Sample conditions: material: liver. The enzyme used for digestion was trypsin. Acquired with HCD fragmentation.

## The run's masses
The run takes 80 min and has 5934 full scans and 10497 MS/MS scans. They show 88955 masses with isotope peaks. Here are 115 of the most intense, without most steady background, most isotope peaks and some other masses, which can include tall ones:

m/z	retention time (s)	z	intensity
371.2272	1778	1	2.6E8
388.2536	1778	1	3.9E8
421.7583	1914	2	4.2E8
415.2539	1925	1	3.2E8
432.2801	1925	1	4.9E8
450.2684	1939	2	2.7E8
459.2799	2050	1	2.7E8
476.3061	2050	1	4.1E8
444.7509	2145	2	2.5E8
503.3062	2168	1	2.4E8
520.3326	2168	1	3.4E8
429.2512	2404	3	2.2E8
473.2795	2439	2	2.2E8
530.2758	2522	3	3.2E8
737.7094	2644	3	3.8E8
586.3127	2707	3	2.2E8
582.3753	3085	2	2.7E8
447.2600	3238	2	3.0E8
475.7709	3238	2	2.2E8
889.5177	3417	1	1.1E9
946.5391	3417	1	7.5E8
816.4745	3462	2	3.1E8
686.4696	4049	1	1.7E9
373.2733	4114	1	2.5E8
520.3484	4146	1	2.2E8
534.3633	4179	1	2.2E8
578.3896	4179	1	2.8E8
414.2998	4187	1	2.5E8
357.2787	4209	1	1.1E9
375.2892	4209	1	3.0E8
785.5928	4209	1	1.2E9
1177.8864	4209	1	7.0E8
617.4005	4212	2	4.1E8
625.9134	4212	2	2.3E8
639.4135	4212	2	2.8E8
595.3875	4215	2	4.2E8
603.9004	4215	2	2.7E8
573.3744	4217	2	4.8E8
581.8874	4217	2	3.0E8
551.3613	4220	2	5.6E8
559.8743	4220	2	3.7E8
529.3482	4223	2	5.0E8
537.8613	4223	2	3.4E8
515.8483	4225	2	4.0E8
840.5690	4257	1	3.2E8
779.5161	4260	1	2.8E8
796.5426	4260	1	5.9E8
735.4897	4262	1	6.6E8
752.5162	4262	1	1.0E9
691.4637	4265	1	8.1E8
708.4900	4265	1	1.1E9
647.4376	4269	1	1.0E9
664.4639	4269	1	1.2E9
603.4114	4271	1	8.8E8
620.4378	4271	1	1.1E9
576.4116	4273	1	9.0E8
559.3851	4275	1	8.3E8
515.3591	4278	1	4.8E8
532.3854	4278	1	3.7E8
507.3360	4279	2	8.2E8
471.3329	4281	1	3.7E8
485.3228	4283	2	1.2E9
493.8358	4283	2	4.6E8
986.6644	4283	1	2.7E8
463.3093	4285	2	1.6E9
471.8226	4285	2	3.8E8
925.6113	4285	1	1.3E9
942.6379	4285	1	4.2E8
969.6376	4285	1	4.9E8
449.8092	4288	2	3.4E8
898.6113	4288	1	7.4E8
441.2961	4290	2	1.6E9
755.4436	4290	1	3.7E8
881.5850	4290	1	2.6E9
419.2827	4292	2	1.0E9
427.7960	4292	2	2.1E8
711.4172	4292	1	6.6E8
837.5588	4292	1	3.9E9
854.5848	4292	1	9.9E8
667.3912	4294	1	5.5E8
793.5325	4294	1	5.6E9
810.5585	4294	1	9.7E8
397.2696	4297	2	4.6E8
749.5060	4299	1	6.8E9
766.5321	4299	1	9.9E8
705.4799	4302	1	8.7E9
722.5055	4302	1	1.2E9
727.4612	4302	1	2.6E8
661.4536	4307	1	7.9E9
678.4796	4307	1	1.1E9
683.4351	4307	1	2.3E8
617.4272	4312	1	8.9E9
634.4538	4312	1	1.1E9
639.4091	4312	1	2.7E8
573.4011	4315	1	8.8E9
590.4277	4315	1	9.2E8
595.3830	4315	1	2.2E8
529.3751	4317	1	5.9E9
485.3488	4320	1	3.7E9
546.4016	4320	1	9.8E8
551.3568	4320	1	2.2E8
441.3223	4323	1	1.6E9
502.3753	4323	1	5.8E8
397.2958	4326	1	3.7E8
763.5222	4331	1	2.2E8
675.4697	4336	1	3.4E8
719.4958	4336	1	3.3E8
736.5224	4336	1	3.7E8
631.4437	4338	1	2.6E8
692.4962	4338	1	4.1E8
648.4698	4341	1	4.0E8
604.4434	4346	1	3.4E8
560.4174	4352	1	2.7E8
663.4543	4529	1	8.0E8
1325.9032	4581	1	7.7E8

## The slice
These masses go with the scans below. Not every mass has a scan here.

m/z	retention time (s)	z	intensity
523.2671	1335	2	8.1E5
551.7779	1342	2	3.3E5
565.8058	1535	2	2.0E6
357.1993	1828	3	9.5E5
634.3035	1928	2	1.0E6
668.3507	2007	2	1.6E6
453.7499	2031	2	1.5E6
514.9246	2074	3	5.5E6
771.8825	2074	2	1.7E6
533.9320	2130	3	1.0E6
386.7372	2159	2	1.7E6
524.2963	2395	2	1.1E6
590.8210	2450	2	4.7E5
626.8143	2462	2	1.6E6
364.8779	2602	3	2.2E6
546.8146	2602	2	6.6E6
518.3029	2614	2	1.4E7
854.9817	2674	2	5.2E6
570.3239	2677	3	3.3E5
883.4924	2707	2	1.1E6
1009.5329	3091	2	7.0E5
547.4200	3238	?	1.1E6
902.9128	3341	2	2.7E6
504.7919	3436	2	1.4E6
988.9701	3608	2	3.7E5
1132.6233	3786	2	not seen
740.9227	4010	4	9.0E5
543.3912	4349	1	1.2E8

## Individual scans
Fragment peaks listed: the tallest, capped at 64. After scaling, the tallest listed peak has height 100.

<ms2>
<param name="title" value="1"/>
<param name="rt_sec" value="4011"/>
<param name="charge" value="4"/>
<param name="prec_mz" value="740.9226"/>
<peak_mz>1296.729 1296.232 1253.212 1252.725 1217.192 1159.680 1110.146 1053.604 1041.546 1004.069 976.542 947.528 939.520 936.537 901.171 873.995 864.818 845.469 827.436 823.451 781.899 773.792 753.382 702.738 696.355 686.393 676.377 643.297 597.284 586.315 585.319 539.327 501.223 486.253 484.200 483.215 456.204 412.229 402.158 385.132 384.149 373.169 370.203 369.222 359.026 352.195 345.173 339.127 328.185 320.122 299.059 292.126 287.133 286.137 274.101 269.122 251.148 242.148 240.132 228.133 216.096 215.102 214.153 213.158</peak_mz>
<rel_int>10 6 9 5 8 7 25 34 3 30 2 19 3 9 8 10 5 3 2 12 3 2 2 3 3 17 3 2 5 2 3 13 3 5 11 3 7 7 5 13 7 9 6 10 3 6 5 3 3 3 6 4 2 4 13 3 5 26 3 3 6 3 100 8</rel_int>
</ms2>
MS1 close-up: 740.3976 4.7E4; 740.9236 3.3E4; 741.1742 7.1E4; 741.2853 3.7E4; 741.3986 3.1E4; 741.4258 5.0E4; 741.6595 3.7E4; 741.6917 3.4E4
Peptide matches:
  [+57.0215]-ALQSADVIVLFGARLNWILHFGLPPR | weak
Fragment matches:
internal VI 213.16
a2 214.15
internal DV 215.10
internal QS 216.10
internal LN 228.13
b2 242.15
internal LH 251.15
internal QSA-H2O 269.12
internal SAD 274.10
internal ADV 286.14
internal QSA 287.13
internal DVI 328.19
b3-H2O 352.20
y3 369.22
b3 370.20
internal SADV 373.17
internal QSAD 402.16
y7 2+ 412.23
y5 539.33
b6 643.30
y6 686.39
y18 3+ 702.74
y7 823.45
b23 3+ 864.82
y15 2+ 874.00
y8 936.54
y16 2+ 947.53
y17 2+ 1004.07
y18 2+ 1053.60
y19 2+ 1110.15
y20 2+ 1159.68
y21 2+ 1217.19
y23 2+ 1296.23
b23 2+ 1296.73

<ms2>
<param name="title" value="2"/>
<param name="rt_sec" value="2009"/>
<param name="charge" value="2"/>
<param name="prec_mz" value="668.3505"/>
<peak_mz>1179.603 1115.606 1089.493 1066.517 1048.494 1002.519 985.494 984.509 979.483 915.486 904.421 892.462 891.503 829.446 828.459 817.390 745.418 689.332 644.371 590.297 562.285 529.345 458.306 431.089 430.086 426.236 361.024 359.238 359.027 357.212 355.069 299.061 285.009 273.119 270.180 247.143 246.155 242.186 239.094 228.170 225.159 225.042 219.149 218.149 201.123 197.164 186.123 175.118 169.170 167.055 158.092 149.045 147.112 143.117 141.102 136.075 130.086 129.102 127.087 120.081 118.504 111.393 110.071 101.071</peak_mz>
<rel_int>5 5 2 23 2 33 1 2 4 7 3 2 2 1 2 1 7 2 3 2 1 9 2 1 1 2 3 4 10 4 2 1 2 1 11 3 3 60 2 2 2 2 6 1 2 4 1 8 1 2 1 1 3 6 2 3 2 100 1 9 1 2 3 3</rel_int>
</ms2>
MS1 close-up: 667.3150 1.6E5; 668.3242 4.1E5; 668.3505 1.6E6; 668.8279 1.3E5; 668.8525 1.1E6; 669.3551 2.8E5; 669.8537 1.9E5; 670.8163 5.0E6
Peptide matches:
  [+57.0215]-VLSSM[+15.9949]TDAVLAR | strong
Fragment matches:
a1 129.10
y1-NH3 158.09
y1 175.12
internal LS 201.12
a2 242.19
y2 246.16
b2 270.18
b3 357.21
y3 359.24
b4-H2O 426.24
y4 458.31
y5 529.35
y11 2+ 590.30
y6 644.37
y7 745.42
y8-CH4SO 828.46
y9-CH4SO 915.49
y9 979.48
y10-CH4SO 1002.52
y10 1066.52
y11-CH4SO 1115.61
y11 1179.60

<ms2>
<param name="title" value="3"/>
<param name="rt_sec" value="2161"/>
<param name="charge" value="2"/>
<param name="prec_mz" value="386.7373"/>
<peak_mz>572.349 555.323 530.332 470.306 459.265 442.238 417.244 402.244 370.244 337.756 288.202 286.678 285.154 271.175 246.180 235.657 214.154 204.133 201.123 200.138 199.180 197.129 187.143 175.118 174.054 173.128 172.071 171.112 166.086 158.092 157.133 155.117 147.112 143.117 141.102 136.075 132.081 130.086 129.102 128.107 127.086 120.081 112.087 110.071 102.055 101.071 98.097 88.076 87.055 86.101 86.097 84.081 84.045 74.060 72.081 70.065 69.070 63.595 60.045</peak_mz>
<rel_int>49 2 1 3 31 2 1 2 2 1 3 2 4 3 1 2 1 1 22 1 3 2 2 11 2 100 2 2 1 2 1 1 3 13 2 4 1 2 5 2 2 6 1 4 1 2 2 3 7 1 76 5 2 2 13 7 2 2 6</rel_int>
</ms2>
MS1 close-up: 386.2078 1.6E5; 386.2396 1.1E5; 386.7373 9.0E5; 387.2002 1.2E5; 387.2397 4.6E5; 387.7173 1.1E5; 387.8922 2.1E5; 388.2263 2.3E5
Peptide matches:
  SLLGNIR | very strong
Fragment matches:
a1 60.05
immonium L/I 86.10
immonium N 87.06
immonium R-NH3 112.09
internal LG-CO 143.12
y1-NH3 158.09
internal LG 171.11
internal GN 172.07
a2 173.13
y1 175.12
b2 201.12
y2-NH3 271.18
internal LGN 285.15
y5 2+ 286.68
y2 288.20
y3 402.24
y4-NH3 442.24
y4 459.27
y5-NH3 555.32
y5 572.35

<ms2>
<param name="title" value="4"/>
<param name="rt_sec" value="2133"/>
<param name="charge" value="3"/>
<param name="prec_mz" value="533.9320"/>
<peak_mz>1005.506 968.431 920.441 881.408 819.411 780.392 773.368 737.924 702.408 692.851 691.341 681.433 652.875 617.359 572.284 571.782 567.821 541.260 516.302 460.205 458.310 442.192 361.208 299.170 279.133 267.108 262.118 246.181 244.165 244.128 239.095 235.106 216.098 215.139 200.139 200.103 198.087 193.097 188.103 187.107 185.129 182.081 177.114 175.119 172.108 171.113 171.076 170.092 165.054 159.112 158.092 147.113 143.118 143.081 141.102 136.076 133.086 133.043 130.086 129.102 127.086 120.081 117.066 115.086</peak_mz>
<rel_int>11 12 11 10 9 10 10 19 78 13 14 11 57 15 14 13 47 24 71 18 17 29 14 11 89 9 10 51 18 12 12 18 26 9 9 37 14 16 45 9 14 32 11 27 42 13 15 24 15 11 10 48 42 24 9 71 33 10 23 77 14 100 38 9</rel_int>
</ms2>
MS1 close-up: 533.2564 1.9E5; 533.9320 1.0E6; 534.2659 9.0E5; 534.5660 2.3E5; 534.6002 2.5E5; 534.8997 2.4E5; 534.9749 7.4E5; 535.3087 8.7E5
Peptide matches:
  [+57.0215]-SALEHSVQC[+57.0215]AVDVK | moderate
Fragment matches:
a1 117.07
y1-H2O 129.10
y1-NH3 130.09
immonium C(cam) 133.04
y1 147.11
a2 188.10
b2-H2O 198.09
b2 216.10
y2 246.18
y3 361.21
y10 2+ 571.78
y10 2+ M+1 572.28
y6 691.34
y12 2+ 692.85
y7 819.41
y9 1005.51

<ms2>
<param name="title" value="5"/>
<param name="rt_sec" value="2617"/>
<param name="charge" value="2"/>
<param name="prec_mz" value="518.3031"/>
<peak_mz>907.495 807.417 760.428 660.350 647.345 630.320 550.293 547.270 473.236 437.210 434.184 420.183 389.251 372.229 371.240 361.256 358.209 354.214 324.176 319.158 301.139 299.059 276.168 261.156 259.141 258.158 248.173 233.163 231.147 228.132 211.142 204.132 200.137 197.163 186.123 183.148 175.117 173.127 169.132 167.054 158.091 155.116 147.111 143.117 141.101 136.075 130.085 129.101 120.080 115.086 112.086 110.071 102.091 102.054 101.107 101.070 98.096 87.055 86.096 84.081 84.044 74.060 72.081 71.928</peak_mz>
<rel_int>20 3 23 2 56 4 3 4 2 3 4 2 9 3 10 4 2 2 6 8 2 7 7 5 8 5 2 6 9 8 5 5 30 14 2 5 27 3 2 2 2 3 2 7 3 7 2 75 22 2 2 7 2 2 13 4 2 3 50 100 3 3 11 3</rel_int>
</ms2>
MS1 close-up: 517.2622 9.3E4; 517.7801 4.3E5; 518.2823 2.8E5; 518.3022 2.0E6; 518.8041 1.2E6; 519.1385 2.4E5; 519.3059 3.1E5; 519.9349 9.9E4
Peptide matches:
  KFLPLFDR | very strong
Fragment matches:
immonium K-NH3 84.08
immonium L/I 86.10
a1 101.11
immonium R-NH3 112.09
immonium F 120.08
y1-NH3 158.09
y1 175.12
internal LP-CO 183.15
internal LP 211.14
internal FL-CO 233.16
a2 248.17
b2-H2O 258.16
b2-NH3 259.14
internal FL 261.16
b2 276.17
y5 2+ 324.18
internal FLP 358.21
a3 361.26
b3-H2O 371.24
b3 389.25
y3-NH3 420.18
y3 437.21
internal PLFD 473.24
y4 550.29
y5-NH3 630.32
y5 647.35
y6 760.43
y7 907.50

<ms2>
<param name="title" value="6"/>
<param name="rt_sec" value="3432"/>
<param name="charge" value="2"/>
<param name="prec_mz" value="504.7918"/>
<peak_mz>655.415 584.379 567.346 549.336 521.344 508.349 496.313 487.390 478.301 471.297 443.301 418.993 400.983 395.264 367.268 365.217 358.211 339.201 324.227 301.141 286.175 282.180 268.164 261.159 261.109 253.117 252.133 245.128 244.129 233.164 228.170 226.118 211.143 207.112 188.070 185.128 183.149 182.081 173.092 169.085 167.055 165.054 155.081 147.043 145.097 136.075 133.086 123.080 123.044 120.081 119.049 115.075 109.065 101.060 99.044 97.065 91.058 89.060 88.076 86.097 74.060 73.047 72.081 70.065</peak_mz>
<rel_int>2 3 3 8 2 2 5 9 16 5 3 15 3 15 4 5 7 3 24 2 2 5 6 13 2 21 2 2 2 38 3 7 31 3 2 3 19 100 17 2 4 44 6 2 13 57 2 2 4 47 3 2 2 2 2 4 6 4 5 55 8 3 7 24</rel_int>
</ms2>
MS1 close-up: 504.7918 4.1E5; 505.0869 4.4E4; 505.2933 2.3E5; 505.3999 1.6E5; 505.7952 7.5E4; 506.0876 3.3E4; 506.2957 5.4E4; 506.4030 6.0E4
Peptide matches:
  LFPLLATAY | very strong
Fragment matches:
immonium P 70.07
immonium T 74.06
immonium L/I 86.10
immonium F 120.08
immonium Y 136.08
internal AT-CO 145.10
internal AT-H2O 155.08
internal AT 173.09
y1 182.08
internal PL-CO 183.15
internal LA 185.13
internal PL 211.14
internal ATA-H2O 226.12
a2 233.16
internal ATA 244.13
internal FP 245.13
y2 253.12
b2 261.16
internal LAT-H2O 268.16
internal LAT 286.18
internal PLL 324.23
b3 358.21
internal PLLA 395.26
a4 443.30
b4 471.30
internal PLLAT 496.31
internal PLLATA 567.35
b5 584.38
b6 655.42

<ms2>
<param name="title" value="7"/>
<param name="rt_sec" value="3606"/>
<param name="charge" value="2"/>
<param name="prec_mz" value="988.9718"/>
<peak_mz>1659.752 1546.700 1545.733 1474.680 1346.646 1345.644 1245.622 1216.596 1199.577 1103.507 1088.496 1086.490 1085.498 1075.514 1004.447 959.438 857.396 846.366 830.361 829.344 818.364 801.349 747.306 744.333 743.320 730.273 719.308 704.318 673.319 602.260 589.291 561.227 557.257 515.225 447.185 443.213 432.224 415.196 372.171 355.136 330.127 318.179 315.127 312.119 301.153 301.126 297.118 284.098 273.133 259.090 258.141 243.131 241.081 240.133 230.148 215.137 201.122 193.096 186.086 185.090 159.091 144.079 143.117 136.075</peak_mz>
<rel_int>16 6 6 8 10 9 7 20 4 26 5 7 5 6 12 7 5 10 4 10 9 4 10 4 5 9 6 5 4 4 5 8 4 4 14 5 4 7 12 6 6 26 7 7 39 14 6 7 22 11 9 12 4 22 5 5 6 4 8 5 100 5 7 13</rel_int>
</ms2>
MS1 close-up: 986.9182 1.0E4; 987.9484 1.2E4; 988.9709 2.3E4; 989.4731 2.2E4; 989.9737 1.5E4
Peptide matches:
  KEPSFDNWVIEEANWL | very strong
Fragment matches:
immonium W 159.09
internal PS 185.09
internal AN 186.09
internal IE-CO 215.14
a2 230.15
b2-H2O 240.13
internal EE-H2O 241.08
internal IE 243.13
b2 258.14
internal EE 259.09
internal NW-CO 273.13
internal EAN-H2O 297.12
internal NW 301.13
internal EEA-H2O 312.12
internal EAN 315.13
y2 318.18
internal EEA 330.13
internal IEE 372.17
y3-NH3 415.20
y3 432.22
internal IEEA 443.21
internal PSFD 447.19
internal DNWV 515.23
internal PSFDN 561.23
b5 589.29
b11 2+ 673.32
b6 704.32
y6-H2O 743.32
internal PSFDNW 747.31
b7-NH3 801.35
b7 818.36
y7-NH3 857.40
b8 1004.45
a9 1075.51
b9-H2O 1085.50
b9-NH3 1086.49
b9 1103.51
b10-NH3 1199.58
b10 1216.60
b11 1345.64
b11 M+1 1346.65
b12 1474.68
b13 1545.73
b14 1659.75

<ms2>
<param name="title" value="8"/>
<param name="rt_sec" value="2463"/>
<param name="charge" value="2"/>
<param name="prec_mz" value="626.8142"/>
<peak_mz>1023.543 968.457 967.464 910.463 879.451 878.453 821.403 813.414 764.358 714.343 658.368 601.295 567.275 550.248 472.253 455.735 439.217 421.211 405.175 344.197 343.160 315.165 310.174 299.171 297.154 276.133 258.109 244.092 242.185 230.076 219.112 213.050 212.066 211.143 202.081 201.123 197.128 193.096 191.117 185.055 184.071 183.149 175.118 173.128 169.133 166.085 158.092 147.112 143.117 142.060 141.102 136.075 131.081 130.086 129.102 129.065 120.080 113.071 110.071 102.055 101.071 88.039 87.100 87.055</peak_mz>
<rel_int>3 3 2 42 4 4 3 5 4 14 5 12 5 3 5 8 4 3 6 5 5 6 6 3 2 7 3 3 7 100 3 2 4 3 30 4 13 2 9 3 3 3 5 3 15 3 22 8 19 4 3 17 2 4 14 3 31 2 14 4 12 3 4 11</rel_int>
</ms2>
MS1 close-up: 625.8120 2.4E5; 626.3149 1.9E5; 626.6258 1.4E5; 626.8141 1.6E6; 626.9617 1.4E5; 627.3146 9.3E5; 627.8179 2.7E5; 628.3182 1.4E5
Peptide matches:
  [+57.0215]-GDIPVFQEYK | moderate
  GD[+57.0215]IPVFQEYK | very weak
These differ only in where the modification sits.
Fragment matches for the leading candidate:
a1 87.06
immonium D 88.04
immonium Q 101.07
immonium E 102.06
immonium F 120.08
y1-H2O 129.10
y1-NH3 130.09
immonium Y 136.08
y1 147.11
internal PV-CO 169.13
internal IP-CO 183.15
internal PV 197.13
a2 202.08
internal IP 211.14
b2-H2O 212.07
b2 230.08
internal QE 258.11
internal FQ 276.13
y2 310.17
a3 315.17
b3 343.16
internal PVF 344.20
internal FQE 405.18
y3-H2O 421.21
y3 439.22
y7 2+ 455.74
internal PVFQ 472.25
y4-NH3 550.25
y4 567.28
internal PVFQE 601.30
y5 714.34
internal PVFQEY 764.36
y6 813.41
y7 910.46
y8 1023.54

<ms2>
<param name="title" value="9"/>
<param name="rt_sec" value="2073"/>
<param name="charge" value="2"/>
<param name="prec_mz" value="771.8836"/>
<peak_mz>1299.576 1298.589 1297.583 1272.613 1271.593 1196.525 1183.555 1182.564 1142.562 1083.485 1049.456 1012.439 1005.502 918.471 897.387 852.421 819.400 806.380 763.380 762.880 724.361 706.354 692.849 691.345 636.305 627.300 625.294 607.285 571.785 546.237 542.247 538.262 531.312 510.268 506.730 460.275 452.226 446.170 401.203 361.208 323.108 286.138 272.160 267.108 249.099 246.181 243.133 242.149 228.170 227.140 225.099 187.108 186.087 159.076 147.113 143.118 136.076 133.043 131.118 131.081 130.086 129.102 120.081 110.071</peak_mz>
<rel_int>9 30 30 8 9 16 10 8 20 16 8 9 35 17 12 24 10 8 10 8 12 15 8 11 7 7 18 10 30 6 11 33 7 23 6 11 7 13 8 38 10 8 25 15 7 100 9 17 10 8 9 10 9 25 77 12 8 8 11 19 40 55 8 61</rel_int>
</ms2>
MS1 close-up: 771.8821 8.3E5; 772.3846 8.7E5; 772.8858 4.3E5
Peptide matches:
  SALEHSVQC[+57.0215]AVDVK | very strong
Fragment matches:
immonium H 110.07
y1-H2O 129.10
y1-NH3 130.09
a2 131.08
immonium C(cam) 133.04
y1 147.11
b2 159.08
internal SV 187.11
internal HS 225.10
y2-H2O 228.17
internal LE 243.13
y2 246.18
internal EH-H2O 249.10
internal EH 267.11
b3 272.16
internal AVD 286.14
y3 361.21
b4 401.20
internal C[+57.0215]AVD 446.17
internal HSVQ 452.23
y4 460.28
b9 2+ 506.73
a5 510.27
y5 531.31
b5 538.26
b10 2+ 542.25
y10 2+ 571.79
b6-H2O 607.29
b6 625.29
y11-H2O 2+ 627.30
y11 2+ 636.31
y6 691.35
y12 2+ 692.85
b7-H2O 706.35
b7 724.36
parent-H2O 2+ 762.88
parent-H2O 2+ M+1 763.38
y7 819.40
b8 852.42
y8 918.47
y9 1005.50
b10 1083.49
y10 1142.56
b11 1182.56
y11 1271.59
b12 1297.58
b12 M+1 1298.59

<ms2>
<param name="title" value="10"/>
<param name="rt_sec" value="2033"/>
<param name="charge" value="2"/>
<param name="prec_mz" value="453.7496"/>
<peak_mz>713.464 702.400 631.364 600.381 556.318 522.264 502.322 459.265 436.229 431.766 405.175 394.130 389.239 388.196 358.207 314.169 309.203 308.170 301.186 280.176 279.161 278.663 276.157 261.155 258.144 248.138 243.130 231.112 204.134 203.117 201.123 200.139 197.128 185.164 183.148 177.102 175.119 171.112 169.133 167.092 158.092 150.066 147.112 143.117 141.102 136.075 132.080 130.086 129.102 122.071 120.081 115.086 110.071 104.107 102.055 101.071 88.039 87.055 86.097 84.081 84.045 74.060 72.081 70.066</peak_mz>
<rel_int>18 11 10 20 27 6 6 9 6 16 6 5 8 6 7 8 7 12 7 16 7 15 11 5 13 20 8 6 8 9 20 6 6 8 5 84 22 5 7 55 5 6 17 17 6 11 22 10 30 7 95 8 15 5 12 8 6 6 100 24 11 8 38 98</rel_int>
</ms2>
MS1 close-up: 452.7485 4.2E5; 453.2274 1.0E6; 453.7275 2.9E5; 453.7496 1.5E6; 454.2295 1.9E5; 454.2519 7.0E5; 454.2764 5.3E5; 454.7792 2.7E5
Peptide matches:
  [+57.0215]-FAEIIEK | moderate
Fragment matches:
immonium E-H2O 84.05
immonium K-NH3 84.08
immonium L/I 86.10
immonium E 102.06
immonium F 120.08
y1-H2O 129.10
y1-NH3 130.09
y1 147.11
a1 177.10
a2 248.14
y2-H2O 258.14
y2 276.16
internal AEI 314.17
y3 389.24
b3 405.18
y4 502.32
y5 631.36
y6 702.40

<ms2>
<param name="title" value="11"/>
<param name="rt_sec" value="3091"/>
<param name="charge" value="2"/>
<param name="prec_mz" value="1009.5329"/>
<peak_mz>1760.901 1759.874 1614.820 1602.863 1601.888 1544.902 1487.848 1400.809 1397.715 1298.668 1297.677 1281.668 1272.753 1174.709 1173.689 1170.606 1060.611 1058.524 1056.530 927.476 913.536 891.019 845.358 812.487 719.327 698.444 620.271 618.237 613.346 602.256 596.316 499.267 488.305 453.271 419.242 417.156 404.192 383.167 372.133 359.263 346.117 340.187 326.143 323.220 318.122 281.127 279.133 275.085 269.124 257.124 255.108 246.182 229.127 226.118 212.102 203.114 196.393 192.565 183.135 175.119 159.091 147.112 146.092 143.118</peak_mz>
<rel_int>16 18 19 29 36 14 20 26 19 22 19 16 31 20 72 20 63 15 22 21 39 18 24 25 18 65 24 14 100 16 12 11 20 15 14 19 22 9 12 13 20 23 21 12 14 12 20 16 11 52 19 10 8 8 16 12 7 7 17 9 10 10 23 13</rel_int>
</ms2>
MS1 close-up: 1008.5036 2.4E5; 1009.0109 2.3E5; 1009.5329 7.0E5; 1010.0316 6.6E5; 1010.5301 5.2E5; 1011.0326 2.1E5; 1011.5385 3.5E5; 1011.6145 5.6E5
Peptide matches:
  AGGC[+57.0215]AGGSQVIFTNPLEIVK | strong
Fragment matches:
y1 147.11
y2 246.18
a4 318.12
internal PLE 340.19
b4 346.12
y3 359.26
b5 417.16
internal PLEI 453.27
y4 488.31
b8 618.24
y6 698.44
y7 812.49
b10 845.36
y8 913.54
y9 1060.61
y10 1173.69
y11 1272.75
y12 1400.81
y13 1487.85
y15 1601.89

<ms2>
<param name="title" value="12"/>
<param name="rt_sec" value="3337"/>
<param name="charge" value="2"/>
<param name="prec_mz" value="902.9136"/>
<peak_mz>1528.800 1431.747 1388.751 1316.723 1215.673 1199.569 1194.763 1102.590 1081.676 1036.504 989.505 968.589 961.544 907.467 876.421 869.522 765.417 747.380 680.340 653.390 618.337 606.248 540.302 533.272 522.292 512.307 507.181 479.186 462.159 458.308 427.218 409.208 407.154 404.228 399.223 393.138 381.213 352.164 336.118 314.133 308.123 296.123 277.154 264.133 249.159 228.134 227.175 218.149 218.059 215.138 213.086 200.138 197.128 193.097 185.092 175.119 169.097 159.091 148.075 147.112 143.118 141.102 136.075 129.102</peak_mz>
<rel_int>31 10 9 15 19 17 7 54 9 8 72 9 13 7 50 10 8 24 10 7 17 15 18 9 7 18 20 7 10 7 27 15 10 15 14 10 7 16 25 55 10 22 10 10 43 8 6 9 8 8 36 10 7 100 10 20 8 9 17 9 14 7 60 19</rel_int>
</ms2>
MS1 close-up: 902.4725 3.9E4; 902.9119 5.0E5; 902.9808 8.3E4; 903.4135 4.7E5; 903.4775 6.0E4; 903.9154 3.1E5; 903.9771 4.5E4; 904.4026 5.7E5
Peptide matches:
  [+57.0215]-YDGNVYENLFEWAK | moderate
Fragment matches:
y1-H2O 129.10
immonium Y 136.08
y1 147.11
immonium W 159.09
a1 193.10
y2-H2O 200.14
y2 218.15
a2 308.12
b2 336.12
b3 393.14
y3 404.23
internal YEN 407.15
a4 479.19
b4 507.18
y4 533.27
b5 606.25
y5 680.34
y7 907.47
y8 1036.50
y9 1199.57

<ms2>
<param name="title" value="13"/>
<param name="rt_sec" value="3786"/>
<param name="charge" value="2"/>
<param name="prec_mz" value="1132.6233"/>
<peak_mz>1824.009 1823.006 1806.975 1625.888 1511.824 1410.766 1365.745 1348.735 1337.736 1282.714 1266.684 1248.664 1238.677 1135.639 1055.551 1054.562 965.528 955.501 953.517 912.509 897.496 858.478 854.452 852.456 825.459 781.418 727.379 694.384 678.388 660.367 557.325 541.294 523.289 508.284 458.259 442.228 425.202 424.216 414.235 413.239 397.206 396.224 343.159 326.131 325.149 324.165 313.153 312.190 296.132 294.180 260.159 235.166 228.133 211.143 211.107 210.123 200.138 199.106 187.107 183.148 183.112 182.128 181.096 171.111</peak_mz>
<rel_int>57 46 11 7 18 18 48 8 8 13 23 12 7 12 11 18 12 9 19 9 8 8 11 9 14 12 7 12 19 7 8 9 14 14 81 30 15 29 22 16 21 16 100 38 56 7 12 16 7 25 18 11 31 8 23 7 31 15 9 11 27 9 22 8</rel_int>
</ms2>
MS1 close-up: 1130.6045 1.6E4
Peptide matches:
  QVDVPTLTGAFGILASHVPTLQ | very strong
Fragment matches:
internal GI 171.11
internal PT-H2O 181.10
internal PT 199.11
a2 200.14
b2-H2O 210.12
b2-NH3 211.11
b2 228.13
y2 260.16
internal PTL-H2O 294.18
internal ASH 296.13
internal PTL 312.19
internal SHV 324.17
b3-H2O 325.15
b3-NH3 326.13
b3 343.16
internal PTLT 413.24
a4 414.24
b4-H2O 424.22
b4-NH3 425.20
b4 442.23
y4 458.26
internal PTLTGA 541.29
y5 557.33
y6 694.38
y7 781.42
y8 852.46
b8 854.45
y9 965.53
y11 1135.64
y12 1282.71
y14 1410.77
y15 1511.82
b18 1806.98
y18 1823.01
y18 M+1 1824.01

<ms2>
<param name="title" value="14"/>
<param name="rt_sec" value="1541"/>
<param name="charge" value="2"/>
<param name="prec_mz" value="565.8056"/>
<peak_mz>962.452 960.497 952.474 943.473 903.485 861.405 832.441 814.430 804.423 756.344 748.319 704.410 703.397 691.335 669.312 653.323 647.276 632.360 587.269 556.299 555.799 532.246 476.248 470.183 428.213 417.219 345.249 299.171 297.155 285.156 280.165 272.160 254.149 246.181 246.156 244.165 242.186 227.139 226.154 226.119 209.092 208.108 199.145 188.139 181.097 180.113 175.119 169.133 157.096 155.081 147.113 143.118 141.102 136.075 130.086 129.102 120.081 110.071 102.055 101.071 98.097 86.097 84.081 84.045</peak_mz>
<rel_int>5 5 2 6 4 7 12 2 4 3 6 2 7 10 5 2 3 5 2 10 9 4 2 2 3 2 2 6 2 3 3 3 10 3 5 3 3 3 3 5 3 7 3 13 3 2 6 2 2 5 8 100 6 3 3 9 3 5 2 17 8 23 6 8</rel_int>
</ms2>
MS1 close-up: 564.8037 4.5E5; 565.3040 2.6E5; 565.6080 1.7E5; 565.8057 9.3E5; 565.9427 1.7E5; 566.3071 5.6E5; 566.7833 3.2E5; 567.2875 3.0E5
Peptide matches:
  [+57.0215]-IQEAGTEVVK | strong
Fragment matches:
immonium E-H2O 84.05
immonium K-NH3 84.08
immonium L/I 86.10
immonium Q 101.07
immonium E 102.06
y1-H2O 129.10
y1-NH3 130.09
a1 143.12
y1 147.11
internal VV 199.15
y2 246.18
b2 299.17
y3 345.25
b3 428.21
y6 632.36
y7 703.40
y8-H2O 814.43
y8 832.44
y9-NH3 943.47
y9 960.50

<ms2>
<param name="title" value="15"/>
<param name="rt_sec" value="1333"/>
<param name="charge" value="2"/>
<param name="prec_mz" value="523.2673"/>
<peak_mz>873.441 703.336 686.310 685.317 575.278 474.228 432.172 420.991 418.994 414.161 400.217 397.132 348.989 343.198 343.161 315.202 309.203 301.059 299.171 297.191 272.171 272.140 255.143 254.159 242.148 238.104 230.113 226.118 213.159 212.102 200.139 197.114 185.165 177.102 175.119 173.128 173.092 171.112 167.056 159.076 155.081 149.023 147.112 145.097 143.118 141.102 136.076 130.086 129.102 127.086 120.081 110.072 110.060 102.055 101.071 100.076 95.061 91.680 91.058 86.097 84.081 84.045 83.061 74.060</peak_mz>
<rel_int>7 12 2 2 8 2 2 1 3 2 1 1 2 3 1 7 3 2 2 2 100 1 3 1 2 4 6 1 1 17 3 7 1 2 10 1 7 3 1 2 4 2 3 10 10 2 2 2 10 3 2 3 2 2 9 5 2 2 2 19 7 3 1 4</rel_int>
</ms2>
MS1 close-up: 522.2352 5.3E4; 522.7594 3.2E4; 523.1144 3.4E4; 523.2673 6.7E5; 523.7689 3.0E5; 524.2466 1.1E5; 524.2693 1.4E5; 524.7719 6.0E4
Peptide matches:
  ATGLQTSDPR | very strong
Fragment matches:
immonium T 74.06
immonium Q-NH3 84.05
immonium L/I 86.10
immonium Q 101.07
internal GL-CO 143.12
a2 145.10
b2-H2O 155.08
internal TG 159.08
internal GL 171.11
b2 173.09
y1 175.12
b3-H2O 212.10
b3 230.11
internal LQ 242.15
y2-H2O 254.16
y2-NH3 255.14
y2 272.17
internal GLQ 299.17
a4 315.20
b4 343.20
internal TGLQ 400.22
internal QTSD 432.17
y4 474.23
y5 575.28
y6-NH3 686.31
y6 703.34
y8 873.44

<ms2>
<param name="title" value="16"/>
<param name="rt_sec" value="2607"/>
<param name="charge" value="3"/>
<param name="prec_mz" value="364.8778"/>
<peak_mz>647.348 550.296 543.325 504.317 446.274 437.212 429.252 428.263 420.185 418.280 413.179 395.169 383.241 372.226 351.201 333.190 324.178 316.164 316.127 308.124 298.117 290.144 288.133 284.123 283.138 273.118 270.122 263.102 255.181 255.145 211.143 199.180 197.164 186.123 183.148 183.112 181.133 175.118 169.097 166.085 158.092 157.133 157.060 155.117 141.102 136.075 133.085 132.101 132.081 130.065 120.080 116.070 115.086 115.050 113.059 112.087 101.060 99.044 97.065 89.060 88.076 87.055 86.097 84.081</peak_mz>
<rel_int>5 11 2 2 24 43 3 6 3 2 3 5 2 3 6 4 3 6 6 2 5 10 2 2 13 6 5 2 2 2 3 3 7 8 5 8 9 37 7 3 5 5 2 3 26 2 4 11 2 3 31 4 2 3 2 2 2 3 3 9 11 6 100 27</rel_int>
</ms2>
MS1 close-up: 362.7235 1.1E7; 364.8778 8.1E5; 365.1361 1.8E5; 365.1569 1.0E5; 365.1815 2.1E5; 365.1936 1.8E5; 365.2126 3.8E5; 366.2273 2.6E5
Relative to scan 5, this peptide measures about 57.02 Da heavier. Shared peaks include scan 5's y1, y3, y4, y5 and y5 2+. Shifted by that mass: that scan's b2 to 333.19, b3 to 446.27.
Peptide matches:
  [+57.0215]-KFLPLFDR | strong
Fragment matches:
immonium K-NH3 84.08
immonium L/I 86.10
immonium R-NH3 112.09
immonium F 120.08
y1-NH3 158.09
y1 175.12
internal LP-CO 183.15
b1 186.12
internal LP 211.14
internal FD 263.10
y2-NH3 273.12
y2 290.14
b2-NH3 316.16
y5 2+ 324.18
b2 333.19
a3 418.28
y3-NH3 420.19
b3-H2O 428.26
y3 437.21
b3 446.27
b4 543.33
y4 550.30
y5 647.35

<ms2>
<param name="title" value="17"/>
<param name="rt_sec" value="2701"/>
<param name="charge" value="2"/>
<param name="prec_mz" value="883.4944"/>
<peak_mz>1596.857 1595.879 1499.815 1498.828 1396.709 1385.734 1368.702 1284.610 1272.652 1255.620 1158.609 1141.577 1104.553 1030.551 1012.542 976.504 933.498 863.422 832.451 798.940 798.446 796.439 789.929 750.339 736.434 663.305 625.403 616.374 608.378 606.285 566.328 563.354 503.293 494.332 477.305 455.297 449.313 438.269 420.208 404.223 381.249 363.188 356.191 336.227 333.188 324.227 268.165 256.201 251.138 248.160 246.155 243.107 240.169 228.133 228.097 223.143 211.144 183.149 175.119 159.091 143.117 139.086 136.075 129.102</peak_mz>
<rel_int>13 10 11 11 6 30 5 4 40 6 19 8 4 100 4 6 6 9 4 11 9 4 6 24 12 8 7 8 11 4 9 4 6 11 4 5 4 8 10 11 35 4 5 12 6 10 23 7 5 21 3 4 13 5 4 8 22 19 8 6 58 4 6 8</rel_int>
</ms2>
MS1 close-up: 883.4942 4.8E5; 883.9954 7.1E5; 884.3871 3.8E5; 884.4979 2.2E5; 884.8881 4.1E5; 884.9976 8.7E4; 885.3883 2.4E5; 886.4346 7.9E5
Peptide matches:
  [+57.0215]-LPILNQPTSEIVASAR | strong
Fragment matches:
a1 143.12
y1 175.12
internal PI-CO 183.15
internal PI 211.14
internal LN 228.13
a2 240.17
internal NQ 243.11
y2 246.16
b2 268.17
internal PIL 324.23
y3 333.19
internal LNQ 356.19
b3 381.25
y4 404.22
internal PILN 438.27
b4 494.33
y5 503.29
internal PILNQ 566.33
b5 608.38
y6 616.37
b6 736.43
y15-NH3 2+ 789.93
y15 2+ 798.45
y15 2+ M+1 798.94
y8 832.45
y9 933.50
y10-H2O 1012.54
y10 1030.55
y11-NH3 1141.58
y11 1158.61
y12-NH3 1255.62
y12 1272.65
y13-NH3 1368.70
y13 1385.73
y14 1498.83
y15 1595.88

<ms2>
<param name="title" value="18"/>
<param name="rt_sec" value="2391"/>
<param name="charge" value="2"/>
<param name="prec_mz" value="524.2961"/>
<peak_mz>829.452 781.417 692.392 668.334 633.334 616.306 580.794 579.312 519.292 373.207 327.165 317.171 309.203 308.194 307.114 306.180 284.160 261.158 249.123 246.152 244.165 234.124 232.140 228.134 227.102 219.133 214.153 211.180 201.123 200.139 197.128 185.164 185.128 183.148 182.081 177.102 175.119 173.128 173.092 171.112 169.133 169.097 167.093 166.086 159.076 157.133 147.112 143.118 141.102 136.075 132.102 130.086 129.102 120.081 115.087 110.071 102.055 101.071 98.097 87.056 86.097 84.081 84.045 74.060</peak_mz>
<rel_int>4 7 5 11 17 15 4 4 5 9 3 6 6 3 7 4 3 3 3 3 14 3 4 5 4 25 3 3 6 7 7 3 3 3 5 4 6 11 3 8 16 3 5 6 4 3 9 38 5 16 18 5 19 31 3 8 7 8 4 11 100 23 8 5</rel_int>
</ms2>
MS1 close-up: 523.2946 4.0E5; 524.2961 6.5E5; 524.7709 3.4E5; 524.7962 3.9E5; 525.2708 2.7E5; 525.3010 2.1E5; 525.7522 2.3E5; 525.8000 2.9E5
Peptide matches:
  KYNINPVSL | strong
Fragment matches:
immonium K-NH3 84.08
immonium L/I 86.10
immonium N 87.06
y1 132.10
immonium Y 136.08
y2-H2O 201.12
y2 219.13
internal PVS 284.16
b5 2+ 317.17
b4 519.29
b5-NH3 616.31
b5 633.33
b7 829.45

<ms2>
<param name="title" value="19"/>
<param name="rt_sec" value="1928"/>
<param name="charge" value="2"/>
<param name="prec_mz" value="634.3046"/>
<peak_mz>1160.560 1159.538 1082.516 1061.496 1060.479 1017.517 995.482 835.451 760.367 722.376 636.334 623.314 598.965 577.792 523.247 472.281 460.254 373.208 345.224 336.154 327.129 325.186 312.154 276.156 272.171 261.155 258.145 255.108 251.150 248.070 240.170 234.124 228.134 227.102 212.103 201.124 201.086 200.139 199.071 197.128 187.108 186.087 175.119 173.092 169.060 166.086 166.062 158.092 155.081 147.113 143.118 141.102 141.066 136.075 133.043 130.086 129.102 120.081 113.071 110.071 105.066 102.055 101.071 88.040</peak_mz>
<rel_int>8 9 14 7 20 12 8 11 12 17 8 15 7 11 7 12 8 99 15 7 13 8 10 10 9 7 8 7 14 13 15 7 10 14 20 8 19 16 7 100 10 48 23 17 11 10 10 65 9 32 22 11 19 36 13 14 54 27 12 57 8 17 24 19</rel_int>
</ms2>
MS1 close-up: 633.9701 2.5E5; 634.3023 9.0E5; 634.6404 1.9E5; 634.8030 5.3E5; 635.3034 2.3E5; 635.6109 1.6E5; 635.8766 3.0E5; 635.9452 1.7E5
Peptide matches:
  NASC[+57.0215]LSYVPEK | very strong
Fragment matches:
immonium E 102.06
y1-H2O 129.10
y1-NH3 130.09
immonium C(cam) 133.04
immonium Y 136.08
y1 147.11
a2 158.09
b2-NH3 169.06
b2 186.09
b3-H2O 255.11
y2-H2O 258.15
y2 276.16
y3 373.21
y4 472.28
y6 722.38
y7 835.45
y8 995.48
y9 1082.52

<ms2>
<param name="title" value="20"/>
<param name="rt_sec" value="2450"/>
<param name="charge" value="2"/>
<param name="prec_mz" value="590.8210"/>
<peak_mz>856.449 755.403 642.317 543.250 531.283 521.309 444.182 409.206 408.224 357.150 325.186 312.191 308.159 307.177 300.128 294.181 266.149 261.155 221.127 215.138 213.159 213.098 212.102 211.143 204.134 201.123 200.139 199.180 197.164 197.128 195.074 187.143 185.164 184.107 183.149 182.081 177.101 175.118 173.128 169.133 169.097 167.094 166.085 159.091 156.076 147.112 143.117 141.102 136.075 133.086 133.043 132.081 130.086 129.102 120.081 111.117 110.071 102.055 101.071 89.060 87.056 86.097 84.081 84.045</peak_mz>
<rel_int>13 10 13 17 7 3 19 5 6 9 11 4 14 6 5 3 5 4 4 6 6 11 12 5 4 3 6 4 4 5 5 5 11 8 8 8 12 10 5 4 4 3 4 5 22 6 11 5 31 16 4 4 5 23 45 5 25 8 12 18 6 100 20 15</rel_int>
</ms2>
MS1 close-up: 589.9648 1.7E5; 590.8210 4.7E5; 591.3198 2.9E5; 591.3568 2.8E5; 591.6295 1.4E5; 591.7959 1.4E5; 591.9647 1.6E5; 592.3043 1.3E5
Peptide matches:
  NPLTLVVSGSGH | very strong
Fragment matches:
immonium L/I 86.10
a1 87.06
immonium H 110.07
y1 156.08
internal PL-CO 183.15
a2 184.11
internal LV-CO 185.16
internal LT-CO 187.14
b2-NH3 195.07
internal LT-H2O 197.13
internal PL 211.14
b2 212.10
y2 213.10
internal LV 213.16
internal LT 215.14
internal PLT-H2O 294.18
y3 300.13
b3-H2O 307.18
b3-NH3 308.16
internal PLT 312.19
b3 325.19
y4 357.15
b4-H2O 408.22
b4-NH3 409.21
y5 444.18
b5-H2O 521.31
y6 543.25
y7 642.32
y8 755.40
y9 856.45

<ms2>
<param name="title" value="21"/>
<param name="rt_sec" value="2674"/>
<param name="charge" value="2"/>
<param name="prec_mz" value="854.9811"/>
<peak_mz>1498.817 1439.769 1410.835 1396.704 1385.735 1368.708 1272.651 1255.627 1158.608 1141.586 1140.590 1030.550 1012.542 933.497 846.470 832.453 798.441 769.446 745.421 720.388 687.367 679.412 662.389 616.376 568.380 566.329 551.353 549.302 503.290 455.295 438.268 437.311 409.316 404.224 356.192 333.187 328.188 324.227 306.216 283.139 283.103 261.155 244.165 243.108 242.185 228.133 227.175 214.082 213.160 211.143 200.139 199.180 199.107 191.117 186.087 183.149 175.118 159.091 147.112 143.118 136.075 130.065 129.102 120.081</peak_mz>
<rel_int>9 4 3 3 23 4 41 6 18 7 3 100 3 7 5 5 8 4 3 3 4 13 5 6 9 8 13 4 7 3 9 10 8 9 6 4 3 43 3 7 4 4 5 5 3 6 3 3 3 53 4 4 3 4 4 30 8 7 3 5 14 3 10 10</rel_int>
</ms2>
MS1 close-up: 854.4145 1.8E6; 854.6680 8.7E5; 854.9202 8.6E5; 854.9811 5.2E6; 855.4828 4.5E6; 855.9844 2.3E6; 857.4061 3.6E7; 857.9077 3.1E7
Compared with scan 17, this peptide measures about 57.03 Da lighter. Shared peaks include scan 17's y8, y9, y10, y11, y12, y13, y14 and y15 2+. Shifted by that mass: scan 17's b2 to 211.14, b3 to 324.23, b4 to 437.31, b5 to 551.35, b6 to 679.41.
Peptide matches:
  LPILNQPTSEIVASAR | very strong
Fragment matches:
y1 175.12
a2 183.15
internal PT 199.11
internal IL-CO 199.18
internal LN-CO 200.14
b2 211.14
internal IV 213.16
internal IL 227.18
internal LN 228.13
internal NQ 243.11
b3-H2O 306.22
b3 324.23
y3 333.19
internal LNQ 356.19
y4 404.22
a4 409.32
b4 437.31
internal PILN 438.27
y5 503.29
b5 551.35
internal PILNQ 566.33
y6 616.38
b6-NH3 662.39
b6 679.41
y7 745.42
y15 2+ 798.44
y8 832.45
parent-NH3 2+ 846.47
y9 933.50
y10-H2O 1012.54
y10 1030.55
y11-H2O 1140.59
y11-NH3 1141.59
y11 1158.61
y12-NH3 1255.63
y12 1272.65
y13-NH3 1368.71
y13 1385.74
y14 1498.82

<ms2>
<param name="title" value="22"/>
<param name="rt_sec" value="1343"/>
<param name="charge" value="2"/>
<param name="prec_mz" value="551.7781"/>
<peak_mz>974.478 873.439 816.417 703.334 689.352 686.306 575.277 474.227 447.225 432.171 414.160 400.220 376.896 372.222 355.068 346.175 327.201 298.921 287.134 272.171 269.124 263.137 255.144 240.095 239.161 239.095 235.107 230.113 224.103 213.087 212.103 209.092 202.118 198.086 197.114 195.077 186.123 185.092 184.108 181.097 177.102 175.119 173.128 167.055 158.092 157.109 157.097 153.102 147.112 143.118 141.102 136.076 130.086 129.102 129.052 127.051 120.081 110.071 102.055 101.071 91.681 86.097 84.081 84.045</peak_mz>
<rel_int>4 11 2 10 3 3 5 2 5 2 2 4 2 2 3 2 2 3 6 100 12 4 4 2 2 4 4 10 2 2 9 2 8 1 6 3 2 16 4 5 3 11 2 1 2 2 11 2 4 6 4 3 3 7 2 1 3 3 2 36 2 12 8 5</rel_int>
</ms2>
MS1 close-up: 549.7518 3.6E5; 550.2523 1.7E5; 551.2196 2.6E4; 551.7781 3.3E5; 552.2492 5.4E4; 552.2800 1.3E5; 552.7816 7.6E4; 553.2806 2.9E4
Compared with scan 15, the neutral mass is about 57.02 Da heavier. Shared peaks include scan 15's y1, y2, y4, y5, y6 and y8. Moved by the same mass: scan 15's b2 to 230.11, b3 to 287.13, b4 to 400.22.
Peptide matches:
  [+57.0215]-ATGLQTSDPR | strong
Fragment matches:
immonium Q-NH3 84.05
immonium L/I 86.10
a1 101.07
y1-H2O 157.11
y1-NH3 158.09
y1 175.12
internal DP-CO 185.09
a2 202.12
b2-H2O 212.10
internal DP 213.09
b2 230.11
y2-NH3 255.14
b3-H2O 269.12
y2 272.17
b3 287.13
a4 372.22
b4 400.22
internal QTSD 432.17
y4 474.23
y5 575.28
y6-NH3 686.31
y6 703.33
y7 816.42
y8 873.44
y9 974.48

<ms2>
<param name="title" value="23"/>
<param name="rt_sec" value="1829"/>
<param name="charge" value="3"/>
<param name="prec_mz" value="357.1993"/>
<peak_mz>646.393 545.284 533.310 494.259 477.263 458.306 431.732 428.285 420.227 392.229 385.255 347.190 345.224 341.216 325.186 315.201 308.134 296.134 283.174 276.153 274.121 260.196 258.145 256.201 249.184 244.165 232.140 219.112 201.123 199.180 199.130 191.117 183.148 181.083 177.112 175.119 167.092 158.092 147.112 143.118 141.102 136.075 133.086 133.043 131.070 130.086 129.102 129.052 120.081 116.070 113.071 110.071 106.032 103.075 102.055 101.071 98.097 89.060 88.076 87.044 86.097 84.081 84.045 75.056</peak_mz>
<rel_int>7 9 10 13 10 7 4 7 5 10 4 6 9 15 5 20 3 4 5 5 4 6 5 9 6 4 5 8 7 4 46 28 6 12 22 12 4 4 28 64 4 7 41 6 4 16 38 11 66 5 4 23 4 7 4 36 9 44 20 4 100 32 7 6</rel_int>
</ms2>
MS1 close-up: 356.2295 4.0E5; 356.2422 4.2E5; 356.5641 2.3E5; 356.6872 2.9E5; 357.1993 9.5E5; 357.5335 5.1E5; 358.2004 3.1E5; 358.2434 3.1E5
Peptide matches:
  [+57.0215]-AGTHILC[+57.0215]IK | moderate
Fragment matches:
immonium K-NH3 84.08
immonium L/I 86.10
a1 101.07
immonium H 110.07
y1-H2O 129.10
y1-NH3 130.09
immonium C(cam) 133.04
y1 147.11
a2 158.09
y2 260.20
internal GTH 296.13
y6 2+ 392.23
y3 420.23
y4 533.31
y5 646.39

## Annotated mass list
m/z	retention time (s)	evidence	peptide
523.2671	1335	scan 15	ATGLQTSDPR
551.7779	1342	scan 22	[+57.0215]-ATGLQTSDPR
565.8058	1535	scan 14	[+57.0215]-IQEAGTEVVK
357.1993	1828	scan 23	[+57.0215]-AGTHILC[+57.0215]IK (uncertain)
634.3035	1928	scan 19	NASC[+57.0215]LSYVPEK
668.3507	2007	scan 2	[+57.0215]-VLSSM[+15.9949]TDAVLAR
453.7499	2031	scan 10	[+57.0215]-FAEIIEK (uncertain)
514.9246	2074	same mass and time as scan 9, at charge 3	SALEHSVQC[+57.0215]AVDVK
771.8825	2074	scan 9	SALEHSVQC[+57.0215]AVDVK
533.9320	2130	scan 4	[+57.0215]-SALEHSVQC[+57.0215]AVDVK (uncertain)
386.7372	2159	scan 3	SLLGNIR
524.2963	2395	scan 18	KYNINPVSL
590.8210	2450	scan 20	NPLTLVVSGSGH
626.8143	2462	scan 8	[+57.0215]-GDIPVFQEYK (uncertain)
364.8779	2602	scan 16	[+57.0215]-KFLPLFDR
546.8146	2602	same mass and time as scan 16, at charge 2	[+57.0215]-KFLPLFDR
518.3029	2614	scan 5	KFLPLFDR
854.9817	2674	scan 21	LPILNQPTSEIVASAR
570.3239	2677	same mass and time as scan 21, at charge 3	LPILNQPTSEIVASAR
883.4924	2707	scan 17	[+57.0215]-LPILNQPTSEIVASAR
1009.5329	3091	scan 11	AGGC[+57.0215]AGGSQVIFTNPLEIVK
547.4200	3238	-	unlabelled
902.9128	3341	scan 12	[+57.0215]-YDGNVYENLFEWAK (uncertain)
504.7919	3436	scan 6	LFPLLATAY
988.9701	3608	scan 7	KEPSFDNWVIEEANWL
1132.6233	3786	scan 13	QVDVPTLTGAFGILASHVPTLQ
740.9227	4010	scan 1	[+57.0215]-ALQSADVIVLFGARLNWILHFGLPPR (uncertain)
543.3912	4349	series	likely a PEG-type polymer or detergent, in a series 44.026 Da apart in neutral mass